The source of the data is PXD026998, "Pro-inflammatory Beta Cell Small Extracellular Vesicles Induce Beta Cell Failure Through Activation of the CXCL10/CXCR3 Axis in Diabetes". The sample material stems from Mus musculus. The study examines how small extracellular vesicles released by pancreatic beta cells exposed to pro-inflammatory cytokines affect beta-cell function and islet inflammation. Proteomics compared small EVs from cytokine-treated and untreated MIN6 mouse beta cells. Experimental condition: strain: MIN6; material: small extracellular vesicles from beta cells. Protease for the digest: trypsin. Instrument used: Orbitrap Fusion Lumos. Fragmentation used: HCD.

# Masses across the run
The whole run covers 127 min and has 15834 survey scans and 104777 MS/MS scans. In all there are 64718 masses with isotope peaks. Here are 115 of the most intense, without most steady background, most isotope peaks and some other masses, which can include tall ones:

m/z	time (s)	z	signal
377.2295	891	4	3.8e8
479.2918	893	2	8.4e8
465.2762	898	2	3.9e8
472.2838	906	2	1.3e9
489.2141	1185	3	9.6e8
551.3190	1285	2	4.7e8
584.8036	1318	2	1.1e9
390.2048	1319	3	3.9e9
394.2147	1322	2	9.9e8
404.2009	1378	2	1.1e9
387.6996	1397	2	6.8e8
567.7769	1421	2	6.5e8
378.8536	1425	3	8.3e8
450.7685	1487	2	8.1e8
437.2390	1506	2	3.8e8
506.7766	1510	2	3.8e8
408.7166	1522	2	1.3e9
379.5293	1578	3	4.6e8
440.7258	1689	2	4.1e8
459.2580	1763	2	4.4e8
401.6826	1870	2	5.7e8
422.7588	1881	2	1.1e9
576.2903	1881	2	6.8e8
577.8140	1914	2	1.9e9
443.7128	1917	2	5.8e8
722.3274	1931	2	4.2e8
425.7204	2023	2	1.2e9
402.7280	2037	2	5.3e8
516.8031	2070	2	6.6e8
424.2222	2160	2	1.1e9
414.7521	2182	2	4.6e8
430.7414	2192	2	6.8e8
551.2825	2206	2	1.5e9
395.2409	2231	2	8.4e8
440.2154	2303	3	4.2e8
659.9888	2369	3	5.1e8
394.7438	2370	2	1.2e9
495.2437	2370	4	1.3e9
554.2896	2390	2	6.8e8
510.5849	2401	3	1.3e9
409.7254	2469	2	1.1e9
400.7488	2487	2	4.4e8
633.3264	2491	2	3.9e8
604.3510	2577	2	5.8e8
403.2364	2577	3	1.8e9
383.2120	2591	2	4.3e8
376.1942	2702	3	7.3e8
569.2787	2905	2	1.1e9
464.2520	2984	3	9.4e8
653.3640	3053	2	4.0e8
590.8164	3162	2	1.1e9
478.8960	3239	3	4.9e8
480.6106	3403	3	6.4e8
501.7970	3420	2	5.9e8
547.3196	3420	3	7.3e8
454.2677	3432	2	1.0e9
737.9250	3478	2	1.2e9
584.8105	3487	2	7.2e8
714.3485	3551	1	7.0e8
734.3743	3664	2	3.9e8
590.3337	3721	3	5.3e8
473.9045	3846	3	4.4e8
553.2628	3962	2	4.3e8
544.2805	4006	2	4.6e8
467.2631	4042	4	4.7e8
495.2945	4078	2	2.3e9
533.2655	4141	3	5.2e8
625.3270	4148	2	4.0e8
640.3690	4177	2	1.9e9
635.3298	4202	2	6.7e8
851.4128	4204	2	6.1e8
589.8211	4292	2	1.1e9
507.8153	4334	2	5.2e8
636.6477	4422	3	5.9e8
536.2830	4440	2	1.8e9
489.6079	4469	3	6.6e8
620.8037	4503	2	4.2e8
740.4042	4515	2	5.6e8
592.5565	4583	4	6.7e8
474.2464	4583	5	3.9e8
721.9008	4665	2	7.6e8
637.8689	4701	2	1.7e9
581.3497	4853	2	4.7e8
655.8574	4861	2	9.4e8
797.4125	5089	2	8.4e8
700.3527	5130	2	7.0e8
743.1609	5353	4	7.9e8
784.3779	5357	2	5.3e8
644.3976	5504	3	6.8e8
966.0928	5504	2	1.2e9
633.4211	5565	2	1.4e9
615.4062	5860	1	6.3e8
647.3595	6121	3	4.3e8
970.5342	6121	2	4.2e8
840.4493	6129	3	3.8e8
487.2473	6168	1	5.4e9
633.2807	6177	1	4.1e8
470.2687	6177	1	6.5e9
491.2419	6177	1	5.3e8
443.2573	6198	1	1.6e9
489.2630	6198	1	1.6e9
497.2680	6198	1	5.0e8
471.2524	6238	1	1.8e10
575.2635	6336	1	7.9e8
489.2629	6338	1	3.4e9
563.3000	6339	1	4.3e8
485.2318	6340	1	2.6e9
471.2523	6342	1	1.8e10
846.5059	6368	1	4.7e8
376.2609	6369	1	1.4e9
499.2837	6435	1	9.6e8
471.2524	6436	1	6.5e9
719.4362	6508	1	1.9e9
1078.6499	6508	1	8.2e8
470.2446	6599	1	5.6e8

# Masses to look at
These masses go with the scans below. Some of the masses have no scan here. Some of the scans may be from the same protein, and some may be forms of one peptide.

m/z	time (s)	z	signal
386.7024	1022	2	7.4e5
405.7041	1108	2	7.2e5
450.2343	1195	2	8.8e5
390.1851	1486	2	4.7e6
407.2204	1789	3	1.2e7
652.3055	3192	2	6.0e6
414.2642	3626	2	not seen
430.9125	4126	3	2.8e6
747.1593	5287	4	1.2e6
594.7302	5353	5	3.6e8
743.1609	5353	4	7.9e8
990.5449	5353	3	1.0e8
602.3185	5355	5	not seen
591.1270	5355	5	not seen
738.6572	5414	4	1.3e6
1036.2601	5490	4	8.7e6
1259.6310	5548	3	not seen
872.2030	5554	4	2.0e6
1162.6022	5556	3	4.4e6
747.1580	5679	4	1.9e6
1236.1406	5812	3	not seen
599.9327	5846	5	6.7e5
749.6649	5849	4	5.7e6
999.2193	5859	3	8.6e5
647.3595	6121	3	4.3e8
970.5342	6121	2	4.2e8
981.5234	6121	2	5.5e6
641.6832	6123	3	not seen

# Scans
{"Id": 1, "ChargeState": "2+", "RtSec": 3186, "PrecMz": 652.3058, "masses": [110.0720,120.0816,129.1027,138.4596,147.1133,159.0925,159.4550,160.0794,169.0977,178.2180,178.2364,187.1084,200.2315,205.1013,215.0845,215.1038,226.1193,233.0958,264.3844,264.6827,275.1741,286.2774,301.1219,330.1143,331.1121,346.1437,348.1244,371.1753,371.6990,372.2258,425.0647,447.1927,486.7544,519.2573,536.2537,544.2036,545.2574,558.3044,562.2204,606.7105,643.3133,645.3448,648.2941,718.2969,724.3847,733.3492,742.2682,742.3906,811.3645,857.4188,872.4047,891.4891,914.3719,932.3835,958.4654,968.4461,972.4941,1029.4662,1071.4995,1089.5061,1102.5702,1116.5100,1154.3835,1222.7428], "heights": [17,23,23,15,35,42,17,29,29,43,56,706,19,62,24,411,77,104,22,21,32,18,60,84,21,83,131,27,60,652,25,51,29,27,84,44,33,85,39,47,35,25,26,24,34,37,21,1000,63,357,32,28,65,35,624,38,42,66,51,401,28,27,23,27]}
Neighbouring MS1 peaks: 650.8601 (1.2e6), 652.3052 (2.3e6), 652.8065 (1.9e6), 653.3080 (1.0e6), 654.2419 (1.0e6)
Best candidate: DVMTDPSWPQK
Probability: 0.99
Explained peaks:
  129.10 y1-H2O
  147.11 y1
  159.09 W immonium
  187.11 a2
  205.10 internal MT-CO
  215.08 internal MT-H2O
  215.10 b2
  226.12 internal PQ
  233.10 internal MT
  275.17 y2
  330.11 internal MTD-H2O
  346.14 b3
  348.12 internal MTD
  371.18 internal PSW
  371.70 y6 2+
  372.23 y3
  447.19 b4
  536.25 y9-H2O 2+
  544.20 b5-H2O
  545.26 y9 2+
  558.30 y4
  562.22 b5
  724.38 y6-H2O
  742.39 y6
  857.42 y7
  914.37 b8-H2O
  932.38 b8
  958.47 y8
  1071.50 y9-H2O
  1089.51 y9

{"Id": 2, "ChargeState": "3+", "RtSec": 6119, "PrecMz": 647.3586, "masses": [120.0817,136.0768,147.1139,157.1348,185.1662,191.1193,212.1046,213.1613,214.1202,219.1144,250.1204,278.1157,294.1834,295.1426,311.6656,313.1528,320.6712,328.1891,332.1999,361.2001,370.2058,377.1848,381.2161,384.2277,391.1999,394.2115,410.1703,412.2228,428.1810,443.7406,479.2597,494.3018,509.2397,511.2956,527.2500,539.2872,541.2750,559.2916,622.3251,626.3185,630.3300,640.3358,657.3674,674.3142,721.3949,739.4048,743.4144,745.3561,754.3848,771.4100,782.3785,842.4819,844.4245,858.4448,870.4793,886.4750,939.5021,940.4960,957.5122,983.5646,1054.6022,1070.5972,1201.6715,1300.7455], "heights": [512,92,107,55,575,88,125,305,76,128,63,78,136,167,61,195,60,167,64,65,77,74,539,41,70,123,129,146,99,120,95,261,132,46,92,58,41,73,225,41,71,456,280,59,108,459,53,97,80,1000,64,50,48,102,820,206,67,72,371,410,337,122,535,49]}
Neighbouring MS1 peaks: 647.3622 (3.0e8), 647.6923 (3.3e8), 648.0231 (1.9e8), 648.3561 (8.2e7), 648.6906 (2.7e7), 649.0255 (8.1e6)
Best candidate: VLDPNTVFALVNYISFK
Probability: 0.99
Explained peaks:
  120.08 F immonium
  136.08 Y immonium
  147.11 y1
  185.17 a2
  191.12 internal FA-CO
  212.10 internal PN
  213.16 b2
  214.12 internal VN
  219.11 internal FA
  250.12 internal NY-CO
  278.12 internal NY
  294.18 y2
  295.14 internal PNT-H2O
  313.15 internal PNT
  320.67 y5-NH3 2+
  328.19 b3
  332.20 internal FAL
  377.18 internal VNY
  381.22 y3
  391.20 internal NYI
  412.22 internal PNTV
  428.18 internal DPNT
  494.30 y4
  511.30 a5
  539.29 b5
  559.29 internal PNTVF
  622.33 b6-H2O
  630.33 internal PNTVFA
  640.34 b6
  657.37 y5
  721.39 b7-H2O
  739.40 b7
  754.38 y6-NH3
  771.41 y6
  870.48 y7
  886.48 b8
  939.50 b9-H2O
  957.51 b9
  983.56 y8
  1054.60 y9
  1070.60 b10
  1201.67 y10
  1300.75 y11

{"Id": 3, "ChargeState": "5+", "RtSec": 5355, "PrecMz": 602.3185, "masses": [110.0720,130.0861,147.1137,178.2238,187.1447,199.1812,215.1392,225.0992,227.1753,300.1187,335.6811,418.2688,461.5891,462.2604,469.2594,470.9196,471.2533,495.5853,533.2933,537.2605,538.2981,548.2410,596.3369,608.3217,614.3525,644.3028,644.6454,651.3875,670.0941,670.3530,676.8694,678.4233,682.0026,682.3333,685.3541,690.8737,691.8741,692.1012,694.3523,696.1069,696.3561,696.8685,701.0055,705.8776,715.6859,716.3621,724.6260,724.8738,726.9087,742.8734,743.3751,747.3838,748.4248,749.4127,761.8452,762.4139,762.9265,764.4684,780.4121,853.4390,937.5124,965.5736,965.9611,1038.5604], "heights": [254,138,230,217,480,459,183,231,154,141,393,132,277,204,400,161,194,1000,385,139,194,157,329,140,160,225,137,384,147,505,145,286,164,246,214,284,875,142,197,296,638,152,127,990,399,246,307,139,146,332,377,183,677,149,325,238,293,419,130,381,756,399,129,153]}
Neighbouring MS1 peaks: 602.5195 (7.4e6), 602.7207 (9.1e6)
Best candidate: no reliable match

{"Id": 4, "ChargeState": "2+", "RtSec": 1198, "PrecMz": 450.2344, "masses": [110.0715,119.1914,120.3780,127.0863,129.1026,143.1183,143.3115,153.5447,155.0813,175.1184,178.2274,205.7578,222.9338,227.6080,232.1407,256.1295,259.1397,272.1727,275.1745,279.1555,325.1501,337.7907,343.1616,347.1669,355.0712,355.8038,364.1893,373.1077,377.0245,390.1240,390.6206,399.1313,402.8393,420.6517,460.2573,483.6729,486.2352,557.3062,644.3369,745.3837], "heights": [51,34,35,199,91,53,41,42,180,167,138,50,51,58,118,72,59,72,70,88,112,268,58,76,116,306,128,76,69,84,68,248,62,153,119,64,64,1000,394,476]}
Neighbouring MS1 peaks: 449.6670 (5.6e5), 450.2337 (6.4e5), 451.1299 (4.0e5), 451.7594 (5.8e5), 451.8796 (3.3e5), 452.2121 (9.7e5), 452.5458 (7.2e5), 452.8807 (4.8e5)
Best candidate: GPTSPSTPR
Probability: 0.99
From: Neural proliferation differentiation and control protein 1 (Npdc1, Q64322)
Explained peaks:
  127.09 a2
  155.08 b2
  175.12 y1
  256.13 b3
  272.17 y2
  279.16 y5 2+
  325.15 b4-H2O
  343.16 b4
  364.19 y7-H2O 2+
  460.26 y4
  557.31 y5
  644.34 y6
  745.38 y7

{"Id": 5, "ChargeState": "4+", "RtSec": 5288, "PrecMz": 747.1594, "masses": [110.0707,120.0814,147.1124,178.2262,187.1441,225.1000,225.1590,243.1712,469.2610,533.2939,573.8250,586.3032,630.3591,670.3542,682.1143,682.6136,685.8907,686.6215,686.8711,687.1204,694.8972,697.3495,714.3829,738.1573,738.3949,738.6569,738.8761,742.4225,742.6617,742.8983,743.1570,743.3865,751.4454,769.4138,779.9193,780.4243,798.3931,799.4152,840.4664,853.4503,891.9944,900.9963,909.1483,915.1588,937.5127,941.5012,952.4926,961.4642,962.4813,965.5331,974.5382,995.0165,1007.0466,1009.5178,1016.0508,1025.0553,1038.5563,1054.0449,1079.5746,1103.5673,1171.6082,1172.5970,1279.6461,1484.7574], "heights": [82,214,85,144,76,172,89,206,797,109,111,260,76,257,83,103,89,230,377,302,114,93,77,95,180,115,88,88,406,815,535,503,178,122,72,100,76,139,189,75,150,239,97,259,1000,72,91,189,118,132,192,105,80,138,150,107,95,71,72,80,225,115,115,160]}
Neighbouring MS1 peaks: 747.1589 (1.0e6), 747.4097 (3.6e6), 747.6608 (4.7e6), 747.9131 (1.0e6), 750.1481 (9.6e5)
Best candidate: not identified

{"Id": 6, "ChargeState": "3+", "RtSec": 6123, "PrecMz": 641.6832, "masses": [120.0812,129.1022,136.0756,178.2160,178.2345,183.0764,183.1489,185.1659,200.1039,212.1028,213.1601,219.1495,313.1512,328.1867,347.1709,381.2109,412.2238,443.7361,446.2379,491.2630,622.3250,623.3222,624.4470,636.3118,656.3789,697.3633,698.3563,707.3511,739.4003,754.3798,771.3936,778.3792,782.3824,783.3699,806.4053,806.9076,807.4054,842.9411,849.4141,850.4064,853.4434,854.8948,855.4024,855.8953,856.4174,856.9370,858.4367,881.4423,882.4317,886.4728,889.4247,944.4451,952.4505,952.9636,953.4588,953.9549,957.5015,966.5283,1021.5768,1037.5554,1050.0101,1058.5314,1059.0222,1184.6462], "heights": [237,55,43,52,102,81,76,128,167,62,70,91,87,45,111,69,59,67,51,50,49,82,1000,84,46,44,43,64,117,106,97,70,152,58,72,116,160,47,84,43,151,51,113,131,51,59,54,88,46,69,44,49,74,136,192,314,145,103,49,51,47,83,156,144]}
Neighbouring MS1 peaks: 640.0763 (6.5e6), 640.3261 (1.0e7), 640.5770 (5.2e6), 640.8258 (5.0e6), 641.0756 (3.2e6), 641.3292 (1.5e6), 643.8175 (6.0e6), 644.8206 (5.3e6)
Compared with scan 2, the neutral mass is about 17.03 Da lighter. Shared peaks include scan 2's b2, b3, b7, b8, b9 and y3. Moved by the same mass: that scan's y6 to 754.38, y7 to 853.44, y8 to 966.53, y9 to 1037.56, y10 to 1184.65.
Best candidate: VLDPNTVFALVN(-17.03)YISFK
Probability: 0.70
Explained peaks:
  120.08 F immonium
  129.10 y1-H2O
  136.08 Y immonium
  185.17 a2
  213.16 b2
  313.15 internal PNT
  328.19 b3
  381.21 y3
  622.33 b6-H2O
  739.40 b7
  754.38 y6
  853.44 y7
  886.47 b8
  957.50 b9
  966.53 y8
  1037.56 y9
  1184.65 y10

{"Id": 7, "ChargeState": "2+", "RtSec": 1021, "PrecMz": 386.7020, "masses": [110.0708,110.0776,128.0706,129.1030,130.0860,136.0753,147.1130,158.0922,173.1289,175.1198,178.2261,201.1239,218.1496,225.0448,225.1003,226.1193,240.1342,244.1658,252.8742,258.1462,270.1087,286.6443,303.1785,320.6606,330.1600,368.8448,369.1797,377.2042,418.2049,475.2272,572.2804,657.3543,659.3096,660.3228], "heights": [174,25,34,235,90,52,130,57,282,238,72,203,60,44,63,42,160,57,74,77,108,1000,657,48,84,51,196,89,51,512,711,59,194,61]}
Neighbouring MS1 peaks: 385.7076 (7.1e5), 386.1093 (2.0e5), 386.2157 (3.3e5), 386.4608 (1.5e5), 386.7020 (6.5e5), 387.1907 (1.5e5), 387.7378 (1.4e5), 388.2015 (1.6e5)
Best candidate: ISPGDQR
Probability: 0.99
From: Neural proliferation differentiation and control protein 1 (Npdc1, Q64322)
Explained peaks:
  158.09 y1-NH3
  173.13 a2
  175.12 y1
  201.12 b2
  270.11 internal PGD
  286.64 y5 2+
  303.18 y2
  330.16 y6 2+
  418.20 y3
  475.23 y4
  572.28 y5
  659.31 y6

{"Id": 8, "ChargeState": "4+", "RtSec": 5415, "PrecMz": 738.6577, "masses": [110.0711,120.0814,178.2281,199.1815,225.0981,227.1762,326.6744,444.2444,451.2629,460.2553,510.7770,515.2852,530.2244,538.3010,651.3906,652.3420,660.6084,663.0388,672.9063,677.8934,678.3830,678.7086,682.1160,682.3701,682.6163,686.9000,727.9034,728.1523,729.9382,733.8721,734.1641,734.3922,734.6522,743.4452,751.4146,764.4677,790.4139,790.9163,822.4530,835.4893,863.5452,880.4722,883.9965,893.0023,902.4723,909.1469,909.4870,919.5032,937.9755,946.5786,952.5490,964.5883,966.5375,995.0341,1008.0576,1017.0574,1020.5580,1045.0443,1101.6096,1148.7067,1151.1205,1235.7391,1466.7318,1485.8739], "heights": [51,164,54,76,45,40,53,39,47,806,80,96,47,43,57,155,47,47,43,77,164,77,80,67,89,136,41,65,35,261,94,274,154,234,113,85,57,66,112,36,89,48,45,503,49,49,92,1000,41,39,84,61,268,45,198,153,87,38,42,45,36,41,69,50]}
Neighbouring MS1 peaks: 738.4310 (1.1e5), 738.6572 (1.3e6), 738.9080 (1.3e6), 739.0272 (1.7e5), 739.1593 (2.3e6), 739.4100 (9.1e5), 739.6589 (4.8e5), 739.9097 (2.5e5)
Best candidate: LLSHSLLVTLASHLPSDFTPAVHASLD(-18.01)K
Probability: 0.50
Alternatives: LLSHSLLVTLASHLPSDFTPAVHAS(-18.01)LDK (confidence 0.35)
Explained peaks for the leading candidate:
  110.07 H immonium
  120.08 F immonium
  199.18 a2
  225.10 internal SH
  227.18 b2
  326.67 y6 2+
  444.24 y4
  451.26 b4
  460.26 y9 2+
  510.78 y10 2+
  515.29 y5
  538.30 b5
  651.39 b6
  652.34 y6
  677.89 b13-H2O 2+
  678.38 b19 3+
  682.12 y26 4+
  682.37 y26 4+ isotope
  682.62 y26 4+ 2nd isotope
  686.90 b13 2+
  733.87 y14 2+
  734.16 precursor-H2O 4+
  743.45 b14 2+
  751.41 y7
  764.47 b7
  790.41 y15 2+
  790.92 y15 2+ isotope
  822.45 y8
  835.49 b16 2+
  863.55 b8
  884.00 b17-H2O 2+
  893.00 b17 2+
  902.47 y17 2+
  909.15 y26 3+
  909.49 y26 3+ isotope
  919.50 y9
  937.98 y18 2+
  946.58 b9-H2O
  964.59 b9
  966.54 b18 2+
  1008.06 b19-H2O 2+
  1017.06 b19 2+
  1020.56 y10
  1045.04 y20 2+
  1148.71 b11
  1151.12 y22 2+
  1235.74 b12
  1466.73 y14
  1485.87 b14

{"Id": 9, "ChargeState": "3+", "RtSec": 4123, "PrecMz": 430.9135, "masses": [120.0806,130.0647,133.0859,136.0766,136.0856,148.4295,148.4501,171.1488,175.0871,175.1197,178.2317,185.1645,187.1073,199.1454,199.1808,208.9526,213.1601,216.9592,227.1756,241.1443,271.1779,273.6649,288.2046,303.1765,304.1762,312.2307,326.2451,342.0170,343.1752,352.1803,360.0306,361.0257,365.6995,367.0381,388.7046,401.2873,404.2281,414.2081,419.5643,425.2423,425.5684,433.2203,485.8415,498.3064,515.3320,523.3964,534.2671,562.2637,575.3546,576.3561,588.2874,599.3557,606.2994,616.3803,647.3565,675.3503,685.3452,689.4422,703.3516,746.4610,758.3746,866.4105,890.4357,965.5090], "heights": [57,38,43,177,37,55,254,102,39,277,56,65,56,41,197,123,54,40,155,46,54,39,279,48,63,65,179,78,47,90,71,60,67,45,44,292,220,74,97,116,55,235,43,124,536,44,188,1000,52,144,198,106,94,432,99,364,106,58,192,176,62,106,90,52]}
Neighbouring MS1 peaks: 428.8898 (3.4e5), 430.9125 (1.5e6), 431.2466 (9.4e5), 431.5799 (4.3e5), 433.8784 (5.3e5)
Best candidate: RFEELTNLIR
Probability: 0.99
From: Eukaryotic translation initiation factor 3 subunit C (Eif3c, Q8R1B4)
Explained peaks:
  120.08 F immonium
  175.12 y1
  199.18 internal LI-CO
  227.18 internal LI
  271.18 y2-NH3
  288.20 y2
  304.18 b2
  388.70 b6 2+
  401.29 y3
  433.22 b3
  498.31 y4-NH3
  515.33 y4
  534.27 a4
  562.26 b4
  599.36 y5-NH3
  616.38 y5
  647.36 a5
  675.35 b5
  890.44 b7

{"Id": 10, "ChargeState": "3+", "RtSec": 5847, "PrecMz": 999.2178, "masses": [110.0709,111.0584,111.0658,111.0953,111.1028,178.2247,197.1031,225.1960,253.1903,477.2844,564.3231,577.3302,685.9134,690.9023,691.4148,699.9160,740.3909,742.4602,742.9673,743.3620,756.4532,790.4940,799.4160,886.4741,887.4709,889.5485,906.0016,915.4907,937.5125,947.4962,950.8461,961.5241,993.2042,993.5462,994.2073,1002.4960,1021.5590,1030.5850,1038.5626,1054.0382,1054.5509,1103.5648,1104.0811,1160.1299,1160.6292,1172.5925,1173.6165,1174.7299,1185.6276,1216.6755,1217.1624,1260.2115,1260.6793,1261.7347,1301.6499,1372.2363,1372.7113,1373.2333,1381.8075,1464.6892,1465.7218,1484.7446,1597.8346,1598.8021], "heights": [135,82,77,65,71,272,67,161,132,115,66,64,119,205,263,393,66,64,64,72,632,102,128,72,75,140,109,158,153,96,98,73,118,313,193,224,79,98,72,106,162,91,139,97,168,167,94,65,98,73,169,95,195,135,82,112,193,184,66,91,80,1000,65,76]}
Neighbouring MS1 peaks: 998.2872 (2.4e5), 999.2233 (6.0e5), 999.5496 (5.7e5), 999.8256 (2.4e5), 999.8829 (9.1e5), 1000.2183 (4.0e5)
Best candidate: (+26.02)-LLSHSLLVTLASHLPSDFTPAVHASLDK
Probability: 0.30
Explained peaks:
  110.07 H immonium
  225.20 a2
  253.19 b2
  477.28 b4
  564.32 b5
  690.90 b13-H2O 2+
  699.92 b13 2+
  756.45 b14 2+
  790.49 b7
  799.42 y15 2+
  889.55 b8
  906.00 b17 2+
  937.51 y9
  993.20 precursor-H2O 3+
  993.55 precursor-NH3 3+
  1038.56 y10
  1054.04 y20 2+
  1103.56 y21 2+
  1160.13 y22 2+
  1160.63 y22 2+ isotope
  1174.73 b11
  1185.63 y11
  1216.68 y23 2+
  1261.73 b12
  1372.24 y26 2+
  1484.74 y14
  1597.83 y15

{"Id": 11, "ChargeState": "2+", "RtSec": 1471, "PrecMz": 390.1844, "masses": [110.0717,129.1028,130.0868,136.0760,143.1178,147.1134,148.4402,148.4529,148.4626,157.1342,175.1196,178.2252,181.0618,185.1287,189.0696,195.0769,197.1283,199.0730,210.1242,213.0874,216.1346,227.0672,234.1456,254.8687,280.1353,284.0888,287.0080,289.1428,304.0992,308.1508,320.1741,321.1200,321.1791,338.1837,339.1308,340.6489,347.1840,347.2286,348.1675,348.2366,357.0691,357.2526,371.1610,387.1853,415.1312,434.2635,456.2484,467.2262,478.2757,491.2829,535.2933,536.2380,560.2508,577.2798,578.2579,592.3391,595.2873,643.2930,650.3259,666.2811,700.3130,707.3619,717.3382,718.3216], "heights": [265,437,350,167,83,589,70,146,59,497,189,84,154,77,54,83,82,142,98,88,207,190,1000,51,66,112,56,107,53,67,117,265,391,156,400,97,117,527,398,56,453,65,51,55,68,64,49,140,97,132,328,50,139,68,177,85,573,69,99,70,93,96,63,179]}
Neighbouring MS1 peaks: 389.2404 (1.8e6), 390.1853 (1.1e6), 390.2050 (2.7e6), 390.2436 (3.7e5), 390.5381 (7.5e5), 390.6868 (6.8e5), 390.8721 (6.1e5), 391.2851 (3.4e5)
Best candidate: EDGMLSK
Probability: 0.99
Explained peaks:
  129.10 y1-H2O
  130.09 y1-NH3
  147.11 y1
  216.13 y2-H2O
  227.07 b2-H2O
  234.15 y2
  284.09 b3-H2O
  304.10 internal DGM
  347.23 y3
  415.13 b4-H2O
  478.28 y4
  535.29 y5
  650.33 y6
Probable co-eluting peptide: QVHPDTGISSK (3+), giving y3 321.18, y4 434.26, y5 491.28, y7 707.36

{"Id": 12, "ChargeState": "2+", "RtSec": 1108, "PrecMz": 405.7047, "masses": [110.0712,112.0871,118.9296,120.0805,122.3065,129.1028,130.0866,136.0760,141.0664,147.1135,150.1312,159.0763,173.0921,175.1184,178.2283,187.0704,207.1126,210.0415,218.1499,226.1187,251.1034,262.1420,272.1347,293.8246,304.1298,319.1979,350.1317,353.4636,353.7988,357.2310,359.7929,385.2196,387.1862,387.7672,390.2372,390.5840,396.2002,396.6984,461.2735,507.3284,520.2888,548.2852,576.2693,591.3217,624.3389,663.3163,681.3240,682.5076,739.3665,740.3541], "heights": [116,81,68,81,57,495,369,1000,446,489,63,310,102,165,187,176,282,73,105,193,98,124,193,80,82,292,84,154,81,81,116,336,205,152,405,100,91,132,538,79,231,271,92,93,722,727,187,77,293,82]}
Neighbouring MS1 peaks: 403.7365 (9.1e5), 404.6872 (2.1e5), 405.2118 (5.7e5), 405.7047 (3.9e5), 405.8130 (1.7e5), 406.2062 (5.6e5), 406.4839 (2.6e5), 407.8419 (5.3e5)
Best candidate: ADYAATAK
Probability: 0.99
From: Neural proliferation differentiation and control protein 1 (Npdc1, Q64322)
Explained peaks:
  129.10 y1-H2O
  130.09 y1-NH3
  136.08 Y immonium
  147.11 y1
  159.08 a2
  173.09 internal AT
  187.07 b2
  218.15 y2
  319.20 y3
  350.13 b3
  390.24 y4
  396.70 precursor-H2O 2+
  461.27 y5
  624.34 y6
  739.37 y7

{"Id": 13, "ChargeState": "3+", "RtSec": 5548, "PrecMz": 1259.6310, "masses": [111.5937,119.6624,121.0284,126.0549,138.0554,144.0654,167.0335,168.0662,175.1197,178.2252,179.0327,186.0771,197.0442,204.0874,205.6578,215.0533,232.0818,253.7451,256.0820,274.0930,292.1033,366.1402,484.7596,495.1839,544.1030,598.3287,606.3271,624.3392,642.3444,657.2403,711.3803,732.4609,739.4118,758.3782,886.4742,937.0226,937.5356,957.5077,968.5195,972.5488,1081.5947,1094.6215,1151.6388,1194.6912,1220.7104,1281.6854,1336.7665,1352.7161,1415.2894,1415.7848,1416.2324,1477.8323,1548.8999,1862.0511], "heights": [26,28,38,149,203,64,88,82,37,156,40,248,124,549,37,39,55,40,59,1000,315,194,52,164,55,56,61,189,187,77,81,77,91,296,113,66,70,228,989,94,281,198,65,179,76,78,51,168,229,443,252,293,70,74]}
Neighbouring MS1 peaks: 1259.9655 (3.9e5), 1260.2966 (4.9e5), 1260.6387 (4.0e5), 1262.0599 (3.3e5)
Best candidate: GTTPTALPFAPVQAPSVILPLPGQSVDR with O-linked sugar of composition HexNAc1Hex1NeuAc2 (+947.323 Da); the site is not settled
Probability: 0.90
Explained peaks:
  138.06 HexNAc fragment
  144.07 HexNAc fragment
  168.07 HexNAc-2H2O
  175.12 y1
  186.08 HexNAc-H2O
  204.09 HexNAc
  274.09 NeuAc-H2O
  292.10 NeuAc
  366.14 HexHexNAc
  484.76 y9 2+
  624.34 b7-H2O
  642.34 b7
  657.24 HexHexNAcNeuAc
  739.41 b8
  758.38 y7
  886.47 b9
  937.02 y18 2+
  957.51 b10
  968.52 y9
  972.55 y19 2+
  1081.59 y10
  1094.62 y21 2+
  1194.69 y11
  1281.69 b13
  1352.72 b14
  1415.29 Y0 2+
  1415.78 Y0 2+ isotope
  1477.83 y14
  1548.90 y15
  1862.05 b19

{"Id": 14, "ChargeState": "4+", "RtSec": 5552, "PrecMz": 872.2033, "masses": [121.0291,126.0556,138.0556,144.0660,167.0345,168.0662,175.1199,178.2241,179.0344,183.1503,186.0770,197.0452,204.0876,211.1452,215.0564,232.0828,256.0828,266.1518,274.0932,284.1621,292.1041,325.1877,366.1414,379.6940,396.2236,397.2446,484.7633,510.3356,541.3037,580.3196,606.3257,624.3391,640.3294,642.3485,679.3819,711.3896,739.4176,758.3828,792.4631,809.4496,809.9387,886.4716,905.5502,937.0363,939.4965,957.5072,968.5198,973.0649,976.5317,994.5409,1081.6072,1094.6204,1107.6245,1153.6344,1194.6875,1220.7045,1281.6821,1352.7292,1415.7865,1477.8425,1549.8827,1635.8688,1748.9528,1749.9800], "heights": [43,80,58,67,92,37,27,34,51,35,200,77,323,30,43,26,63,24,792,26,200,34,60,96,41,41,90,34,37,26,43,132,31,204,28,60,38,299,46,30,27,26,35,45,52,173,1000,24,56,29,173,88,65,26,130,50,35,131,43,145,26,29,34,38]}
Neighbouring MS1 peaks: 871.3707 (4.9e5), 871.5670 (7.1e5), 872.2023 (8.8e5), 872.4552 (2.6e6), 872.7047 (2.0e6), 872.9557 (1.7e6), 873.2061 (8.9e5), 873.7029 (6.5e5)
Best candidate: no confident match

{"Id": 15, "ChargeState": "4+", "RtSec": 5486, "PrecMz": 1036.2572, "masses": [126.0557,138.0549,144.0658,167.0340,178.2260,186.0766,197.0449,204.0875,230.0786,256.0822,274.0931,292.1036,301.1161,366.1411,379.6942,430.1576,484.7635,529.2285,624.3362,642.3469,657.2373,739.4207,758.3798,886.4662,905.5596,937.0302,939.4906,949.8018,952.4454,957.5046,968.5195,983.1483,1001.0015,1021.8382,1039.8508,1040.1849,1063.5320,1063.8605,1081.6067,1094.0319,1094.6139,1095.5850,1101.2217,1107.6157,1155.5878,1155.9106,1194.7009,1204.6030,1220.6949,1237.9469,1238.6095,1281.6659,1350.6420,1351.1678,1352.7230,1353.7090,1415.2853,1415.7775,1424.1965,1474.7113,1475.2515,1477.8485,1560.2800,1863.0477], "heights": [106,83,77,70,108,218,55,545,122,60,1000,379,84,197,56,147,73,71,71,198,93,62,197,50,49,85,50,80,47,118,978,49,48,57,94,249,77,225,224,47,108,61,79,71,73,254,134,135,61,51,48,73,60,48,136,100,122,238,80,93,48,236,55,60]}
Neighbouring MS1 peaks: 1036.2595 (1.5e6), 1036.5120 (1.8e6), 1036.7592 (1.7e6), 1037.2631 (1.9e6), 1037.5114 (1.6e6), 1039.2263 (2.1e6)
Best candidate: no reliable match

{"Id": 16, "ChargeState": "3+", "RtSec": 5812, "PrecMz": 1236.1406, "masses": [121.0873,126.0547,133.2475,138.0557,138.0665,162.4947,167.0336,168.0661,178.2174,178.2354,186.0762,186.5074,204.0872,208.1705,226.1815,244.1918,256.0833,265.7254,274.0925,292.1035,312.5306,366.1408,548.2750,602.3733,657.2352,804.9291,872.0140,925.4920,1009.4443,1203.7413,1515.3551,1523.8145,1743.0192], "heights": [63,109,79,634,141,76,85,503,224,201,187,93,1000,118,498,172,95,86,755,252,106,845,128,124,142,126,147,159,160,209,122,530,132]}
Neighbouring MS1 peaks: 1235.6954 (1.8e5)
Best candidate: not identified

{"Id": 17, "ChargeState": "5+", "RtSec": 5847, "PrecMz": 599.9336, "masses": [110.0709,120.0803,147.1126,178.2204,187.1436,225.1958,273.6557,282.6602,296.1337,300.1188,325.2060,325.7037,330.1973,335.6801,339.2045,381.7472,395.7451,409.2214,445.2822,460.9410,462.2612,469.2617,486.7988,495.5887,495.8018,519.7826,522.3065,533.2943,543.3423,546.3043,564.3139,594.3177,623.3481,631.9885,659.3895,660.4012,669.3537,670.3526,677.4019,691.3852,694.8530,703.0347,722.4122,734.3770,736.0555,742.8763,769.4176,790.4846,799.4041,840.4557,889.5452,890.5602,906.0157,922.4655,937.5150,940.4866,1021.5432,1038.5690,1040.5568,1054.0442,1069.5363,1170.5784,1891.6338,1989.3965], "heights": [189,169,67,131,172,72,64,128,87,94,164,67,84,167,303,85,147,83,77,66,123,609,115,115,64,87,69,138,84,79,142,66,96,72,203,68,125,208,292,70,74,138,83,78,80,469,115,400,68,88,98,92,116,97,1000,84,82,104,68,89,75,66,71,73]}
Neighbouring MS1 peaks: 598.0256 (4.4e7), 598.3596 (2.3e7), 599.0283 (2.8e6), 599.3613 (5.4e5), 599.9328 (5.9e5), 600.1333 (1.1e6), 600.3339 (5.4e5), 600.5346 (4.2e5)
Best candidate: (+26.02)-LLSHSLLVTLASHLPSDFTPAVHASLDK
Probability: 0.85
Explained peaks:
  110.07 H immonium
  120.08 F immonium
  147.11 y1
  225.20 a2
  273.66 b5-H2O 2+
  282.66 b5 2+
  296.13 internal ASH
  300.12 internal PSD
  330.20 b6-H2O 2+
  335.68 y6 2+
  339.20 b6 2+
  395.75 b7 2+
  409.22 internal LASH
  445.28 b8 2+
  462.26 y4
  469.26 y9 2+
  486.80 b9-H2O 2+
  495.59 y14 3+
  495.80 b9 2+
  519.78 y10 2+
  533.29 y5
  543.34 b10-H2O 2+
  546.30 b5-H2O
  564.31 b5
  659.39 b6-H2O
  669.35 y19 3+
  670.35 y6
  677.40 b6
  703.03 y20 3+
  736.06 y21 3+
  742.88 y14 2+
  769.42 y7
  790.48 b7
  799.40 y15 2+
  840.46 y8
  889.55 b8
  906.02 b17 2+
  937.52 y9
  1021.54 y10-NH3
  1038.57 y10
  1054.04 y20 2+

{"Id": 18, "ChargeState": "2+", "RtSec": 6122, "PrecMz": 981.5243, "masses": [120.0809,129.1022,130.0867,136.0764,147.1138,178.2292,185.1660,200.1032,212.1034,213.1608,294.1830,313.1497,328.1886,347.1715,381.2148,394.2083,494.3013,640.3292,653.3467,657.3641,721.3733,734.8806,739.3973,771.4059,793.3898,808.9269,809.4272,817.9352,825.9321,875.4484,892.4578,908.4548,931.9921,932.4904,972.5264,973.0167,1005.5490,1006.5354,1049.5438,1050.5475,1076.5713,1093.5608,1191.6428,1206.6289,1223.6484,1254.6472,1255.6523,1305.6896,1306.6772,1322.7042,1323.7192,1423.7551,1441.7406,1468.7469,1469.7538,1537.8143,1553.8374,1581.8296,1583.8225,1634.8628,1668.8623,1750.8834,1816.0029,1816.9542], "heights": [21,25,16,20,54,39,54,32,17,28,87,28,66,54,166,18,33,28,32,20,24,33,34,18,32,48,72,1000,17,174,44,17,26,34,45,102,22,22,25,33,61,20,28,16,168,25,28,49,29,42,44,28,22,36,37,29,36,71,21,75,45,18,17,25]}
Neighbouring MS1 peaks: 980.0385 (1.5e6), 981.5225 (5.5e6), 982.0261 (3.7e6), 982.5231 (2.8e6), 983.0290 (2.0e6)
Best candidate: unassigned

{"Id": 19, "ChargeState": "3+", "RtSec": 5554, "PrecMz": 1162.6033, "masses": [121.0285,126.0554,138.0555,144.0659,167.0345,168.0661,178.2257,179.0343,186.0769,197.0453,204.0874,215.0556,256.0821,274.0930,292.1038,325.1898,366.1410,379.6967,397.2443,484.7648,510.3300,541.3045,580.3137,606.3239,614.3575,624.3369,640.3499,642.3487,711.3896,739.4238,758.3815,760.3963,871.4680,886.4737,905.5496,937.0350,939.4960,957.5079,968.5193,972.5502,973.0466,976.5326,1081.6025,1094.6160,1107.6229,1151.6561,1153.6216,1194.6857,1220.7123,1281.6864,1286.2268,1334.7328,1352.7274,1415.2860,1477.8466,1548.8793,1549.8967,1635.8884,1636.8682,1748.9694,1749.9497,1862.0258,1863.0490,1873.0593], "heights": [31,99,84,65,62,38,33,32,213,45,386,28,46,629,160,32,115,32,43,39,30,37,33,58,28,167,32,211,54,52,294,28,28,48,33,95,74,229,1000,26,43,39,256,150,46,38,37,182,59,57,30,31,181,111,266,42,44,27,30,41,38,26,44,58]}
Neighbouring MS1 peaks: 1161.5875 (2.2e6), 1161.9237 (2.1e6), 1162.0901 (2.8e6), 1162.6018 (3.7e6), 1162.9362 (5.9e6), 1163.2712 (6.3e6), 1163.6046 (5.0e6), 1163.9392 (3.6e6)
Best candidate: GTTPTALPFAPVQAPSVILPLPGQSVDR with O-linked sugar of composition HexNAc1Hex1NeuAc1 (+656.228 Da); the site is not settled
Probability: 0.90
Explained peaks:
  138.06 HexNAc fragment
  144.07 HexNAc fragment
  168.07 HexNAc-2H2O
  186.08 HexNAc-H2O
  204.09 HexNAc
  274.09 NeuAc-H2O
  292.10 NeuAc
  325.19 internal PVQ
  366.14 HexHexNAc
  379.70 y7 2+
  397.24 internal PSVI
  484.76 y9 2+
  510.33 internal PSVIL
  541.30 y10 2+
  580.31 internal PVQAPS
  614.36 a7
  624.34 b7-H2O
  640.35 internal PFAPVQ
  642.35 b7
  739.42 y14 2+
  758.38 y7
  871.47 y8
  886.47 b9
  937.04 y18 2+
  939.50 b10-H2O
  957.51 b10
  968.52 y9
  972.55 y19 2+
  973.05 y19 2+ isotope
  1081.60 y10
  1094.62 y21 2+
  1153.62 b12
  1194.69 y11
  1281.69 b13
  1352.73 b14
  1415.29 Y0 2+
  1477.85 y14
  1548.88 y15
  1635.89 b17
  1748.97 b18
  1873.06 y18

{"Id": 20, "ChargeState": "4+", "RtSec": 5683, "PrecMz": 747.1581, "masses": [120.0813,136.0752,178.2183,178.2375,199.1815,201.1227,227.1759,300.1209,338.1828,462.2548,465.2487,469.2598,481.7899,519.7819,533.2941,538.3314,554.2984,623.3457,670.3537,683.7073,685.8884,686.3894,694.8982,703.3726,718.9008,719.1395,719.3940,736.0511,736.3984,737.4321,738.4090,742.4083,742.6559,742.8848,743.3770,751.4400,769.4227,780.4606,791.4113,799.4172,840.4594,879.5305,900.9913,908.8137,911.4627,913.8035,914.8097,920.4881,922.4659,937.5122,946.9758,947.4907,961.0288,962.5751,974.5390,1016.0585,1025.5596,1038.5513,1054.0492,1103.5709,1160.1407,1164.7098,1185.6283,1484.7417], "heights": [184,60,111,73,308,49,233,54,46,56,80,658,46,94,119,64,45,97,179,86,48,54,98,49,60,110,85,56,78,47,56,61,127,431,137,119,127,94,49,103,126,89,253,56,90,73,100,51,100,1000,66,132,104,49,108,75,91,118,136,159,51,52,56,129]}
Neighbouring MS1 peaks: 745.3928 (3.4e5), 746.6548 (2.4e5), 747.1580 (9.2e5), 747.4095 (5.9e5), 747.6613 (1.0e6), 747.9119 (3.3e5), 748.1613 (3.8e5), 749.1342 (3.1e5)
Compared with scan 17, the neutral mass is about 10.03 Da lighter. Recurring here: that scan's y9, y9 2+, y10, y10 2+, y14 2+, y15 2+, y20 2+ and y21 3+. Moved by the same mass, divided by the ion's charge: scan 17's b5 to 554.30, b7 to 780.46, b8 to 879.53, b17 2+ to 900.99.
Best candidate: LLSH(+15.99)SLLVTLASHLPSDFTPAVHASLDK
Probability: 0.70
Explained peaks:
  120.08 F immonium
  199.18 a2
  201.12 internal LS
  227.18 b2
  300.12 internal PSD
  338.18 internal SHL
  462.25 y4
  469.26 y9 2+
  481.79 b9-H2O 2+
  519.78 y10 2+
  533.29 y5
  538.33 b10-H2O 2+
  554.30 b5
  670.35 y6
  683.71 b19 3+
  685.89 b13-H2O 2+
  686.39 b13-H2O 2+ isotope
  694.90 b13 2+
  736.05 y21 3+
  742.66 precursor-H2O 4+
  742.88 y14 2+
  751.44 b14 2+
  769.42 y7
  780.46 b7
  799.42 y15 2+
  840.46 y8
  879.53 b8
  900.99 b17 2+
  911.46 y17 2+
  920.49 y26 3+
  937.51 y9
  946.98 y18 2+
  962.58 b9-H2O
  974.54 b18 2+
  1016.06 b19-H2O 2+
  1038.55 y10
  1054.05 y20 2+
  1103.57 y21 2+
  1160.14 y22 2+
  1164.71 b11
  1185.63 y11
  1484.74 y14

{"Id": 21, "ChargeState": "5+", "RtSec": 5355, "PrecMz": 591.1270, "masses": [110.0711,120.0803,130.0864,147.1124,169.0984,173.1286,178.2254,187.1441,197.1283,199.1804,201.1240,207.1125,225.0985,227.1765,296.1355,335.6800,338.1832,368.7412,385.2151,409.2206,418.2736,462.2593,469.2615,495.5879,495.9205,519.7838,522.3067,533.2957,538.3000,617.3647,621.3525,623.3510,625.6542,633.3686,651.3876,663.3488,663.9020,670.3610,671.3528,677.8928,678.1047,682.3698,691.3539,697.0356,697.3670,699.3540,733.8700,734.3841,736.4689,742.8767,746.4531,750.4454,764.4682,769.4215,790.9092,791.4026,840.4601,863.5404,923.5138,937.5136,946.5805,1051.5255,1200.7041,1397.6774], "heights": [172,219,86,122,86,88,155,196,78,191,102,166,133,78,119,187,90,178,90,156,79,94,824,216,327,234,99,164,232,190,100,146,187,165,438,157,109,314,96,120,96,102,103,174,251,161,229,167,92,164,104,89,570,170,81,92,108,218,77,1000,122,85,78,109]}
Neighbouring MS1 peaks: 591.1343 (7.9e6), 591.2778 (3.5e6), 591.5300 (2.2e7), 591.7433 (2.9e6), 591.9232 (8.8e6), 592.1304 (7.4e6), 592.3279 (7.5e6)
Best candidate: not identified

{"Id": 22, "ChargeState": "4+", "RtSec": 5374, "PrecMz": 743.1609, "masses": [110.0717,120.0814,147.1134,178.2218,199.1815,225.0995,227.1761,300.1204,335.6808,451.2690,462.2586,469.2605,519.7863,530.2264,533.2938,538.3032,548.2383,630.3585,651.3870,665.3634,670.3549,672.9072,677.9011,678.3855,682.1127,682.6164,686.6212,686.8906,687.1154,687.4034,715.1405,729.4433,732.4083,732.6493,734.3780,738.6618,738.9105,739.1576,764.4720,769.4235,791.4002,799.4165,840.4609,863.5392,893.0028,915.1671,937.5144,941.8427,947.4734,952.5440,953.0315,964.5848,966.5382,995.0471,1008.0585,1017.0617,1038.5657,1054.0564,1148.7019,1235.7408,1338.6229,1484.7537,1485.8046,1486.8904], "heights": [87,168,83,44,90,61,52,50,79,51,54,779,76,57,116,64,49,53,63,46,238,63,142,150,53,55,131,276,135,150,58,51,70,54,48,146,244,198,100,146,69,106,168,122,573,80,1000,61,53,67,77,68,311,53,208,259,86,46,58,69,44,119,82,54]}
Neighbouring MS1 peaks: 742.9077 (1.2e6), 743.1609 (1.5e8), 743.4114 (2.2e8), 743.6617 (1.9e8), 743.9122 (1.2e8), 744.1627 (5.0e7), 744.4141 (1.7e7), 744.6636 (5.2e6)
Relative to scan 17, the neutral mass is about 26.02 Da lighter. Recurring here: scan 17's y7, y8, y9, y9 2+, y10, y10 2+, y15 2+ and y20 2+. Shifted by that mass, divided by the ion's charge: that scan's b5 to 538.30, b6 to 651.39, b7 to 764.47, b8 to 863.54, b17 2+ to 893.00.
Best candidate: LLSHSLLVTLASHLPSDFTPAVHASLDK
Probability: 0.99
Explained peaks:
  110.07 H immonium
  120.08 F immonium
  147.11 y1
  199.18 a2
  225.10 internal SH
  227.18 b2
  300.12 internal PSD
  335.68 y6 2+
  451.27 b4
  462.26 y4
  469.26 y9 2+
  519.79 y10 2+
  533.29 y5
  538.30 b5
  548.24 internal PSDFT
  651.39 b6
  670.35 y6
  677.90 b13-H2O 2+
  686.62 y26 4+
  738.66 precursor-H2O 4+
  738.91 precursor-NH3 4+
  739.16 precursor-NH3 4+ isotope
  764.47 b7
  769.42 y7
  799.42 y15 2+
  840.46 y8
  863.54 b8
  893.00 b17 2+
  937.51 y9
  941.84 b27 3+
  964.58 b9
  966.54 b18 2+
  1008.06 b19-H2O 2+
  1017.06 b19 2+
  1038.57 y10
  1054.06 y20 2+
  1148.70 b11
  1235.74 b12
  1484.75 y14

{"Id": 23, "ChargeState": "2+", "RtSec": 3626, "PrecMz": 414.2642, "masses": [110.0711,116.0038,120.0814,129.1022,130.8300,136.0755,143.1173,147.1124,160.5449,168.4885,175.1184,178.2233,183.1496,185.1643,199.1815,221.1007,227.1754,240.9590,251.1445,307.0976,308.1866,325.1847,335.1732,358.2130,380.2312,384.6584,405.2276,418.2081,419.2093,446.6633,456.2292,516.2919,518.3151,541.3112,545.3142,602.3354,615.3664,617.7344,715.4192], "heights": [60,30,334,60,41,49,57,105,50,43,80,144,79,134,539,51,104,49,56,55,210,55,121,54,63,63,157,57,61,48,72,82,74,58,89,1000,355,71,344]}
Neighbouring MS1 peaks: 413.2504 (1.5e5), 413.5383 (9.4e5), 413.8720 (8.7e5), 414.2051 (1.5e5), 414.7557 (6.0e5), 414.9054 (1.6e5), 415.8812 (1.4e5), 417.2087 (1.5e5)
Best candidate: VLPIMVR
Probability: 0.80
From: Ral GTPase-activating protein subunit alpha-1 (Ralgapa1, Q6GYP7), if the peptide is right
Explained peaks:
  175.12 y1
  185.16 a2
  251.14 y4-NH3 2+
  308.19 y5 2+
  405.23 y3
  518.32 y4
  615.37 y5

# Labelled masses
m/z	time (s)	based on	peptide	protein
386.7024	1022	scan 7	ISPGDQR	Npdc1
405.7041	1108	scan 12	ADYAATAK	Npdc1
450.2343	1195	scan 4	GPTSPSTPR	Npdc1
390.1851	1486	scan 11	EDGMLSK	-
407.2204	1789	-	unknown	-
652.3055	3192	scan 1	DVMTDPSWPQK	-
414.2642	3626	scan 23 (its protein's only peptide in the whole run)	VLPIMVR (uncertain)	Ralgapa1, if the peptide is right (rests on one peptide)
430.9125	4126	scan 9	RFEELTNLIR	Eif3c
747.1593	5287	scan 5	unknown	-
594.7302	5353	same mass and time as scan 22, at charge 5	LLSHSLLVTLASHLPSDFTPAVHASLDK	-
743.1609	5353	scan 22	LLSHSLLVTLASHLPSDFTPAVHASLDK	-
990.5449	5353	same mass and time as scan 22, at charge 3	LLSHSLLVTLASHLPSDFTPAVHASLDK	-
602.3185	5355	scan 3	unknown	-
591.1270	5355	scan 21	unknown	-
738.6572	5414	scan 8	LLSHSLLVTLASHLPSDFTPAVHASLD(-18.01)K (site uncertain)	-
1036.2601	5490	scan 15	unknown	-
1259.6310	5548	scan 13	GTTPTALPFAPVQAPSVILPLPGQSVDR and O-linked sugar of composition HexNAc1Hex1NeuAc2 (+947.323 Da), position not fixed by the fragments	-
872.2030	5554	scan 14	unknown	-
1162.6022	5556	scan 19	GTTPTALPFAPVQAPSVILPLPGQSVDR plus O-linked sugar of composition HexNAc1Hex1NeuAc1 (+656.228 Da), site not determined	-
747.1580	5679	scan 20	LLSH(+15.99)SLLVTLASHLPSDFTPAVHASLDK (uncertain)	-
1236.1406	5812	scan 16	unknown	-
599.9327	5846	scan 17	(+26.02)-LLSHSLLVTLASHLPSDFTPAVHASLDK	-
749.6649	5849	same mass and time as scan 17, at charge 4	(+26.02)-LLSHSLLVTLASHLPSDFTPAVHASLDK	-
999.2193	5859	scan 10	(+26.02)-LLSHSLLVTLASHLPSDFTPAVHASLDK (only a guess)	-
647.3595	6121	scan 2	VLDPNTVFALVNYISFK	-
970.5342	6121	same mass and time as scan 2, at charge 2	VLDPNTVFALVNYISFK	-
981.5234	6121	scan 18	unknown	-
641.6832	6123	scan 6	VLDPNTVFALVN(-17.03)YISFK (uncertain)	-

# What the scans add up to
- Scans 4, 7 and 12: 3 peptides of Neural proliferation differentiation and control protein 1 (Npdc1, Q64322). These scans cover residues 225-248 of its 332 residues.